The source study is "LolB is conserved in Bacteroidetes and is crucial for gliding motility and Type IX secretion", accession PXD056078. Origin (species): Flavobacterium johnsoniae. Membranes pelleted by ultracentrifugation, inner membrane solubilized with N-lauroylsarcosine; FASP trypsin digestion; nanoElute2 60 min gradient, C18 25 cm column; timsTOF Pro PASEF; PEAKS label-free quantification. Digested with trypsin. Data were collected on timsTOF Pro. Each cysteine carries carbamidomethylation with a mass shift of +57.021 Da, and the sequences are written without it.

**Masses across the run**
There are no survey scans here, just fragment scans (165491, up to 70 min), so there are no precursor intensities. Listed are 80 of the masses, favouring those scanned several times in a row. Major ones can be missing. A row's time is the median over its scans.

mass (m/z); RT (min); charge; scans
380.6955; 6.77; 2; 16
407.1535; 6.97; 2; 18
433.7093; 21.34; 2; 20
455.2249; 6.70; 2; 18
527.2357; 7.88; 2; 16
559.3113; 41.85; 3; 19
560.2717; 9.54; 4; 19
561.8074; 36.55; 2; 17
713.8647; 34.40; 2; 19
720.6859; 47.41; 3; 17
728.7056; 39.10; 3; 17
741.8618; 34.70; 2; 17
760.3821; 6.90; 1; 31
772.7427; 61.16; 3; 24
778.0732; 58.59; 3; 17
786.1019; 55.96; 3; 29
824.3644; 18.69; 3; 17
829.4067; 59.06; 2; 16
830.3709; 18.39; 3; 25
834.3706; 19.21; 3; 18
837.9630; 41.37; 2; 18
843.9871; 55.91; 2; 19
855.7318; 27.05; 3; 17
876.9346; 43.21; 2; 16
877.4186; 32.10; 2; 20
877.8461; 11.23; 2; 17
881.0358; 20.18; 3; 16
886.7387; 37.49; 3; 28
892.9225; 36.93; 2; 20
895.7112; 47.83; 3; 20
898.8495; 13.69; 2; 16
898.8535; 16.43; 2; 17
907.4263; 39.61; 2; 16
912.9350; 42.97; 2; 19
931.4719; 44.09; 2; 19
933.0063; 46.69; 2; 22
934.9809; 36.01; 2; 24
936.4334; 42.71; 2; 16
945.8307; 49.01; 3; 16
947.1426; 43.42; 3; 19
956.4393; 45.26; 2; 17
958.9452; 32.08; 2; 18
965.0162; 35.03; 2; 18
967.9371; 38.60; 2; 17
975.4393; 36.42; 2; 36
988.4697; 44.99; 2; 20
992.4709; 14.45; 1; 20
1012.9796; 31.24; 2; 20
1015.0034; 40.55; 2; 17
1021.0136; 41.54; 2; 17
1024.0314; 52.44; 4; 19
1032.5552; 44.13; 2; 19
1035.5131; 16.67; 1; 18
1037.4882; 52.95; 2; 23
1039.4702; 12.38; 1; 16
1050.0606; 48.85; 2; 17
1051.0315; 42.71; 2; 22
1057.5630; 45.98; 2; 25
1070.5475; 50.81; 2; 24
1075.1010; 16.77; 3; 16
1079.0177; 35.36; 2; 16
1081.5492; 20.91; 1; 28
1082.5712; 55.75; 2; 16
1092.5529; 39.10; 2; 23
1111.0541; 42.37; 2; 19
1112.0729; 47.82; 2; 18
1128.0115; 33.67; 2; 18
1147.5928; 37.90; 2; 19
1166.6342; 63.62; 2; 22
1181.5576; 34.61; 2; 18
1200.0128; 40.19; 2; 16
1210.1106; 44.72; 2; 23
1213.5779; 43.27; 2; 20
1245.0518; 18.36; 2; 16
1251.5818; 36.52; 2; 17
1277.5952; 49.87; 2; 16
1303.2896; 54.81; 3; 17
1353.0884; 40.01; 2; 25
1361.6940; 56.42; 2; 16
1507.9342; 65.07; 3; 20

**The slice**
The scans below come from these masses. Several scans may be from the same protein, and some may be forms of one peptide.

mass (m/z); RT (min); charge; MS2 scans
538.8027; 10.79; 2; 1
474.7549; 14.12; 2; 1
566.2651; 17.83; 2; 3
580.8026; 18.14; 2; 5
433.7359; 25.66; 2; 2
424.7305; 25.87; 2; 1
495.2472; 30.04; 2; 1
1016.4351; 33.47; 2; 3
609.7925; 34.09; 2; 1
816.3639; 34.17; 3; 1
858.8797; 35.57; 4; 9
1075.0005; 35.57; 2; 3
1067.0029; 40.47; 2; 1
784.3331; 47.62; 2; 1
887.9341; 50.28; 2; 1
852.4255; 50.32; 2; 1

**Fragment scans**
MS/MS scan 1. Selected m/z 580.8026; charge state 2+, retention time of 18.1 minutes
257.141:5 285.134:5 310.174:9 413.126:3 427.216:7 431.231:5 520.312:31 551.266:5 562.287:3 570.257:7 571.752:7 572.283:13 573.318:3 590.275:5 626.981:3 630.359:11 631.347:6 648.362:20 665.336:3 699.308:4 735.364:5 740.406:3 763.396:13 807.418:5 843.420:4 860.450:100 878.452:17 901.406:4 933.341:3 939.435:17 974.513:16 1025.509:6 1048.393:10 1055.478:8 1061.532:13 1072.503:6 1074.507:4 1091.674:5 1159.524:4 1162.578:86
Peak assignments:
ion	m/z
y2 +YK	310.174
y4 +PI	520.312
y5 +Q	648.362
y6 +D	763.396
y7 +P	860.450
y8 +N	974.513
y9 +S	1061.532
y5-NH3	631.347
y7-NH3	843.420
precursor-NH3^2	572.283
Peptide: VSNPDQPIYK
Confidence in the match: 0.99
Protein: DUF3347 domain-containing protein (SAMN05444388_103170, A0A1M5KQ10)

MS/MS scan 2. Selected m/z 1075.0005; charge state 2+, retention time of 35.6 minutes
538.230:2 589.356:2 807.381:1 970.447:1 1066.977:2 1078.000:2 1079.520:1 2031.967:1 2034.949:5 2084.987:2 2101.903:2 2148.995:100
Peak assignments:
ion	m/z
y5	589.356
y18	2034.949
b4	538.230
precursor	2148.995
Peptide: NPYYGSSM(ox)LTCGNVVETIK
Confidence in the match: 0.60
Close rivals: something unlisted (0.40)
Protein: DUF3347 domain-containing protein (SAMN05444388_103170, A0A1M5KQ10), if the peptide is right

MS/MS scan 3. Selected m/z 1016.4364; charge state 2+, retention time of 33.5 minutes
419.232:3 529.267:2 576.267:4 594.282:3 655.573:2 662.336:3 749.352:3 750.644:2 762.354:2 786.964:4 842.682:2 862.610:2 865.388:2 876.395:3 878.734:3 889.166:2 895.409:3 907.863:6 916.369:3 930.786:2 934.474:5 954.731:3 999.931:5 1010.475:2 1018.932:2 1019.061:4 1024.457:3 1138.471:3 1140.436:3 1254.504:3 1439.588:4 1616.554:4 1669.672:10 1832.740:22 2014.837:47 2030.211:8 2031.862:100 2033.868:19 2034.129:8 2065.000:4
Peak assignments:
ion	m/z
y5	662.336
y9	1138.471
y14^2	916.369
b5	594.282
y14-NH3^2	907.863
b5-H2O	576.267
b6-H2O	762.354
b7-H2O	876.395
precursor	2031.862
Peptide: TVYTEWNNCDSDQMIR
Confidence in the match: 0.90
Protein: Uncharacterized protein (SAMN05444388_102209, A0A1M5IQB6)

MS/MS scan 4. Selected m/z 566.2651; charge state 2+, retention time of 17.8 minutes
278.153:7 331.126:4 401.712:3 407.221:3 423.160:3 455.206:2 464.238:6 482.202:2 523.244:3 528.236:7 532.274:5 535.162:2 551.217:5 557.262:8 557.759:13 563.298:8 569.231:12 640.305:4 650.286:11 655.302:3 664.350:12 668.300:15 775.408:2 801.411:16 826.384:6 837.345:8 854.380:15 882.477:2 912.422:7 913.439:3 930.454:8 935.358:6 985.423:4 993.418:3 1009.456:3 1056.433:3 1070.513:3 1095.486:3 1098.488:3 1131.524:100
Peak assignments:
ion	m/z
y2 +MK	278.153
y3 +W	464.238
y4 +V	563.298
y5 +T	664.350
y6 +H	801.411
y7 +E	930.454
b3 +SNE	331.126
b5 +HT	569.231
b6 +V	668.300
b7 +W	854.380
b8 +M	985.423
b5-H2O	551.217
b6-H2O	650.286
b7-NH3	837.345
a6	640.305
a7	826.384
precursor-H2O^2	557.262
precursor-NH3^2	557.759
precursor	1131.524
NEHT internal	482.202
Peptide: SNEHTVWMK
Confidence in the match: 0.99
Protein: DUF3347 domain-containing protein (SAMN05444388_103170, A0A1M5KQ10)

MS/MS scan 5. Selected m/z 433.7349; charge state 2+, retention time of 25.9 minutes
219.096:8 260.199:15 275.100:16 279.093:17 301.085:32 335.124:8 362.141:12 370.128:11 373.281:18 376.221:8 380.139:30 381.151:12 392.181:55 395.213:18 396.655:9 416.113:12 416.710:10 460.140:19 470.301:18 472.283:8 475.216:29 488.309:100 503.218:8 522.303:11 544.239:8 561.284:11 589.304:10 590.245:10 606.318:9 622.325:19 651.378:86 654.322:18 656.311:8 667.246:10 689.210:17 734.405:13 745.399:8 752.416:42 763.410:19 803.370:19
Peak assignments:
ion	m/z
y2 +IK	260.199
y3 +L	373.281
y4 +D	488.309
y5 +Y	651.378
y6 +T	752.416
y4-H2O	470.301
y6-H2O	734.405
b3-NH3	362.141
b5-NH3	590.245
YDL internal	392.181
Peptide: NTYDLIK
Confidence in the match: 0.99
Protein: DUF3347 domain-containing protein (SAMN05444388_103170, A0A1M5KQ10)

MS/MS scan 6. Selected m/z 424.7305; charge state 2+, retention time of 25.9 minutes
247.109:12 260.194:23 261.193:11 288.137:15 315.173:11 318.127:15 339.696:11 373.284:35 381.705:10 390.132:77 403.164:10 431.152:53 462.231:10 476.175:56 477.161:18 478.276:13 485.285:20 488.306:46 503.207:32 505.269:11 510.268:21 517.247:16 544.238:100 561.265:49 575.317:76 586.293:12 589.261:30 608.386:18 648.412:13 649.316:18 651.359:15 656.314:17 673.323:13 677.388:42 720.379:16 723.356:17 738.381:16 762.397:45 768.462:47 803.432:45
Against scan 5, this peptide measures about 18.01 Da lighter. The peaks in common include that scan's y2, y3 and y4.
Peak assignments:
ion	m/z
y2 +IK	260.194
y3 +L	373.284
y4 +D	488.306
y5 +Y	651.359
b4	476.175
b5 +L	589.261
a5	561.265
Peptide: NT(-h2o)YDLIK
Confidence in the match: 0.90
Protein: DUF3347 domain-containing protein (SAMN05444388_103170, A0A1M5KQ10)

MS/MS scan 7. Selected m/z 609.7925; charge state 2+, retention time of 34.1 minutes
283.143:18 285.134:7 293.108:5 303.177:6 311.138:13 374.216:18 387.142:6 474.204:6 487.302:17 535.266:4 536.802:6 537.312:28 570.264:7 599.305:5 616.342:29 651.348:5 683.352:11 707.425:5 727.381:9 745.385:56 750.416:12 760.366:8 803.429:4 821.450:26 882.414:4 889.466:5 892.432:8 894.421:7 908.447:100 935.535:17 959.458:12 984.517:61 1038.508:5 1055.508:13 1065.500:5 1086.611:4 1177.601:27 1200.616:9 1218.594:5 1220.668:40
Peak assignments:
ion	m/z
y3 +GAR	303.177
y4 +A	374.216
y5 +L	487.302
y6 +E	616.342
y7 +E	745.385
y8 +Y	908.447
y9 +F	1055.508
b2 +YF	311.138
b3 +Y	474.204
y6-NH3	599.305
y7-H2O	727.381
a2	283.143
Peptide: YFYEELAGAR
Confidence in the match: 0.99
Protein: Uncharacterized protein (SAMN05444388_102209, A0A1M5IQB6)
Likely co-fragmented peptide: FHLDGIPPAPR, charge 2, m/z 610.34; its peaks: b2 285.134, y5 537.312, b5 570.264, b6 683.352, y7 707.425, y9 935.535

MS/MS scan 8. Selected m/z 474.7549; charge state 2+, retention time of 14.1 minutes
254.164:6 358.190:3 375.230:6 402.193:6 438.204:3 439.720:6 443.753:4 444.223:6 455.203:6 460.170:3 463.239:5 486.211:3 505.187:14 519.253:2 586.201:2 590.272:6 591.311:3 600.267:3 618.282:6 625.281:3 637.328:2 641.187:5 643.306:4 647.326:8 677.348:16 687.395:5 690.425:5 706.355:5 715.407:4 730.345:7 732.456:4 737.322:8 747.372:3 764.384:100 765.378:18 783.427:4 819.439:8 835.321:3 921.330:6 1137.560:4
Peak assignments:
ion	m/z
y3 +DLK	375.230
y6 +SNT	677.348
y7 +S	764.384
Peptide: AISSNTDLK
Confidence in the match: 0.90
Protein: DUF3347 domain-containing protein (SAMN05444388_103170, A0A1M5KQ10)

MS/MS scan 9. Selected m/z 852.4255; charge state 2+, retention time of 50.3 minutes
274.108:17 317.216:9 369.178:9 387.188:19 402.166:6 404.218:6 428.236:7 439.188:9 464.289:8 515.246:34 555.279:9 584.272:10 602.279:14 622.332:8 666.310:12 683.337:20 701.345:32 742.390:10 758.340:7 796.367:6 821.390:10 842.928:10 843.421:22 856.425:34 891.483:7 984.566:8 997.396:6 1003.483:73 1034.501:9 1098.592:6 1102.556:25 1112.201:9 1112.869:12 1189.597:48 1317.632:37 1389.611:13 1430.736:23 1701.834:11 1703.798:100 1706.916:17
Peak assignments:
ion	m/z
y3 +AVK	317.216
y4 +F	464.289
y7 +DNY	856.425
y8 +F	1003.483
y9 +V	1102.556
y10 +S	1189.597
y11 +Q	1317.632
y12 +L	1430.736
b3 +SGE	274.108
b4 +L	387.188
b5 +Q	515.246
b6 +S	602.279
b7 +V	701.345
b4-H2O	369.178
b6-H2O	584.272
b7-H2O	683.337
precursor-H2O^2	843.421
Peptide: SGELQSVFDNYFAVK
Confidence in the match: 0.99
Protein: DUF3347 domain-containing protein (SAMN05444388_103170, A0A1M5KQ10)

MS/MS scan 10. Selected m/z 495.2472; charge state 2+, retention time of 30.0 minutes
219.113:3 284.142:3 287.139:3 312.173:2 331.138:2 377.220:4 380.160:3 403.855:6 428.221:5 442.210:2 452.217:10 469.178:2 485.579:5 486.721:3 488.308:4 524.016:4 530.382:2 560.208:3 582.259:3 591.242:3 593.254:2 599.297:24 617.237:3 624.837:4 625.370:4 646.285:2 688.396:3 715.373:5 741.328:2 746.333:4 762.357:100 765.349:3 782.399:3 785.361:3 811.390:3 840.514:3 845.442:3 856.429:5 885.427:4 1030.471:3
Peak assignments:
ion	m/z
y3 +NYR	452.217
y4 +F	599.297
y5 +Y	762.357
y4-NH3	582.259
Peptide: NIYFNYR
Confidence in the match: 0.95
Protein: Uncharacterized protein (SAMN05444388_102209, A0A1M5IQB6)

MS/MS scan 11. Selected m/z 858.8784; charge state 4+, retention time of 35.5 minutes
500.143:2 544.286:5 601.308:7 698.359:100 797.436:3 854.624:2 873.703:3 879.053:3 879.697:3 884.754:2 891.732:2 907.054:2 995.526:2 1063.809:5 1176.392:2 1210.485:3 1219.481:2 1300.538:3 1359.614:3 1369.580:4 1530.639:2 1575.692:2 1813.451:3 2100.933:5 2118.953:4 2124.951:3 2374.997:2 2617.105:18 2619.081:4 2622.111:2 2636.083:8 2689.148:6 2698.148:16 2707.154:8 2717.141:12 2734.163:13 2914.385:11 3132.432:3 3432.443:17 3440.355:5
Peak assignments: none made
Peptide: none found
Some peaks fit a peptide that may have been co-isolated: ENGGCPFLDADKDGVLDKDDDCPTVPGPASNR, charge 4, m/z 858.63; its peaks: y5 544.286, y6 601.308, y7 698.359, y10 995.526, b25 2734.163

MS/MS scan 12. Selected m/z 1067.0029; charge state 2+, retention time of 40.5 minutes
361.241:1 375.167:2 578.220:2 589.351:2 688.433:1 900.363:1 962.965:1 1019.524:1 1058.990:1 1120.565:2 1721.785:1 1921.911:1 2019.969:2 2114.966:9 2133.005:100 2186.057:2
Peak assignments:
ion	m/z
y3 +TIK	361.241
y5 +VE	589.351
y6 +V	688.433
y9 +CGN	1019.524
y10 +T	1120.565
y17	1921.911
b3 +NPY	375.167
b8	900.363
b5-NH3	578.220
precursor	2133.005
Peptide: NPYYGSSMLTCGNVVETIK
Confidence in the match: 0.90
Protein: DUF3347 domain-containing protein (SAMN05444388_103170, A0A1M5KQ10)

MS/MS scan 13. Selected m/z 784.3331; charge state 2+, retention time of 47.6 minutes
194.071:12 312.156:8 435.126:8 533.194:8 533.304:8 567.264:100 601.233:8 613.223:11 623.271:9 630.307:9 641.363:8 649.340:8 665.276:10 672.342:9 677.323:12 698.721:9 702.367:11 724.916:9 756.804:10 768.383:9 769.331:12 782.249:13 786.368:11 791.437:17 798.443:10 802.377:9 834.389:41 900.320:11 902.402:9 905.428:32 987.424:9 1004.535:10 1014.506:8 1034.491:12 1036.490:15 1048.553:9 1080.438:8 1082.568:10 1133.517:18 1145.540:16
Peak assignments:
ion	m/z
y4	533.304
y7 +DAD	834.389
y8 +A	905.428
y10 +PM	1133.517
y10^2	567.264
b3 +(pyro)-QYC	435.126
Peptide: (pyro)-QYCPMADADWLSK
Confidence in the match: 0.90
Protein: DUF3347 domain-containing protein (SAMN05444388_103170, A0A1M5KQ10)

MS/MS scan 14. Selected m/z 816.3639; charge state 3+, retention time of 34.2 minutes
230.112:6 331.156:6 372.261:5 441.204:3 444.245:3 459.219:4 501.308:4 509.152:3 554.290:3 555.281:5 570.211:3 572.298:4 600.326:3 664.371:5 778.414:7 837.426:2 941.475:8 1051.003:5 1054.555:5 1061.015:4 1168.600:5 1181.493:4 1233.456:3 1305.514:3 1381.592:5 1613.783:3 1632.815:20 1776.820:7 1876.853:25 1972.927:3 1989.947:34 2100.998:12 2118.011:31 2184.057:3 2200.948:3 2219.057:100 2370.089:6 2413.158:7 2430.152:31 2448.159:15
Peak assignments: none made
Peptide: no peptide assigned
Some peaks fit a peptide that may have been co-isolated: TQTQLTDDYDVNLYNYEKPK, charge 3, m/z 816.71; its peaks: b2 230.112, y3 372.261, b4 459.219, y5 664.371, y6 778.414, y7 941.475, y8 1054.555, y9 1168.600, b10 1181.493, y15 1876.853, y16 1989.947, y17 2118.011, y18 2219.057

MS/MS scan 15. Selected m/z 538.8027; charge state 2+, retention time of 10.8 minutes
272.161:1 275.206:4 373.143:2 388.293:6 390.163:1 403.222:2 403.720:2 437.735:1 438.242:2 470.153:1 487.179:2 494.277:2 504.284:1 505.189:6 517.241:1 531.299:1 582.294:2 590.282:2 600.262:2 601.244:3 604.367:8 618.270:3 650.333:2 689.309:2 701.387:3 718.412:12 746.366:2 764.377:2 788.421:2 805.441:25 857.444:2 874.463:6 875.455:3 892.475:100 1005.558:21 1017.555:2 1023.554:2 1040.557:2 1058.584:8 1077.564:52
Peak assignments:
ion	m/z
y2 +KK	275.206
y3 +L	388.293
y5 +TD	604.367
y6 +N	718.412
y7 +S	805.441
y7^2	403.222
y8 +S	892.475
y9 +I	1005.558
b3 +AIS	272.161
b7	689.309
y6-NH3	701.387
y7-NH3	788.421
y8-H2O	874.463
y8-NH3	875.455
y8-H2O^2	437.735
y9-H2O^2	494.277
SSNT internal	390.163
Peptide: AISSNTDLKK
Confidence in the match: 0.99
Protein: DUF3347 domain-containing protein (SAMN05444388_103170, A0A1M5KQ10)

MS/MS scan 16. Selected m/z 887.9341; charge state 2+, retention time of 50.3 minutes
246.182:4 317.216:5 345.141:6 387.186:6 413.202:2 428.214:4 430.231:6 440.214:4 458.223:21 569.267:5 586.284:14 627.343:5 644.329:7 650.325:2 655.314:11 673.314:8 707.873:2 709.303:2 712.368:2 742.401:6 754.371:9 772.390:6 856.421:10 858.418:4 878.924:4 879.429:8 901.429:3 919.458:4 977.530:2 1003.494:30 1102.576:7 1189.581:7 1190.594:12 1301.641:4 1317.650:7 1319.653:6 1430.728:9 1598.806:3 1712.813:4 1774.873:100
Compared with scan 9, this peptide measures about 71.02 Da heavier. Recurring here: that scan's y3, y7, y8, y9, y10, y11 and y12.
Peak assignments:
ion	m/z
y2 +VK	246.182
y3 +A	317.216
y5 +YF	627.343
y7 +DN	856.421
y8 +F	1003.494
y9 +V	1102.576
y10 +S	1189.581
y11 +Q	1317.650
y12 +L	1430.728
b4	345.141
b5 +L	458.223
b6 +Q	586.284
b7 +S	673.314
b8 +V	772.390
b9 +F	919.458
y11-H2O^2	650.325
y14-H2O	1598.806
b5-H2O	440.214
b6-NH3	569.267
b7-H2O	655.314
b8-H2O	754.371
b9-H2O	901.429
a5	430.231
precursor-H2O^2	878.924
precursor-NH3^2	879.429
precursor	1774.873
SGEL internal	387.186
GELQ internal	428.214
Peptide: ASGELQSVFDNYFAVK
Confidence in the match: 0.99
Protein: DUF3347 domain-containing protein (SAMN05444388_103170, A0A1M5KQ10)

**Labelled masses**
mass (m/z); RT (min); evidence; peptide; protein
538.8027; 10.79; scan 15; AISSNTDLKK; DUF3347 domain-containing protein (A0A1M5KQ10)
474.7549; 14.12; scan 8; AISSNTDLK; DUF3347 domain-containing protein (A0A1M5KQ10)
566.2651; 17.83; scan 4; SNEHTVWMK; DUF3347 domain-containing protein (A0A1M5KQ10)
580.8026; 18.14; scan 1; VSNPDQPIYK; DUF3347 domain-containing protein (A0A1M5KQ10)
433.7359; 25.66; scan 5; NTYDLIK; DUF3347 domain-containing protein (A0A1M5KQ10)
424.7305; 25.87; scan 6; NT(-h2o)YDLIK; DUF3347 domain-containing protein (A0A1M5KQ10)
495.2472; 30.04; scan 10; NIYFNYR; Uncharacterized protein (A0A1M5IQB6)
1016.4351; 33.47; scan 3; TVYTEWNNCDSDQMIR; Uncharacterized protein (A0A1M5IQB6)
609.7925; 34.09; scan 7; YFYEELAGAR; Uncharacterized protein (A0A1M5IQB6)
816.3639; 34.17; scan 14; no label; -
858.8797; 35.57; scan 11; no label; -
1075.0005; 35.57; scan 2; NPYYGSSM(ox)LTCGNVVETIK (uncertain); DUF3347 domain-containing protein (A0A1M5KQ10), if the peptide is right
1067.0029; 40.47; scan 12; NPYYGSSMLTCGNVVETIK; DUF3347 domain-containing protein (A0A1M5KQ10)
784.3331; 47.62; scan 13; (pyro)-QYCPMADADWLSK; DUF3347 domain-containing protein (A0A1M5KQ10)
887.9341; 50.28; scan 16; ASGELQSVFDNYFAVK; DUF3347 domain-containing protein (A0A1M5KQ10)
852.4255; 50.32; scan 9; SGELQSVFDNYFAVK; DUF3347 domain-containing protein (A0A1M5KQ10)

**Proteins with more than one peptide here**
- Scans 1, 4, 5, 6, 8, 9, 12, 13, 15 and 16: 9 peptides of DUF3347 domain-containing protein (SAMN05444388_103170, A0A1M5KQ10). These scans cover residues 37-52, 84-92, 103-112, 123-152 and 158-176 of its 176 residues. Scan 2 may belong here too.
- Scans 3, 7 and 10: 3 peptides of Uncharacterized protein (SAMN05444388_102209, A0A1M5IQB6). These scans cover residues 86-92, 94-109 and 233-242 of its 319 residues.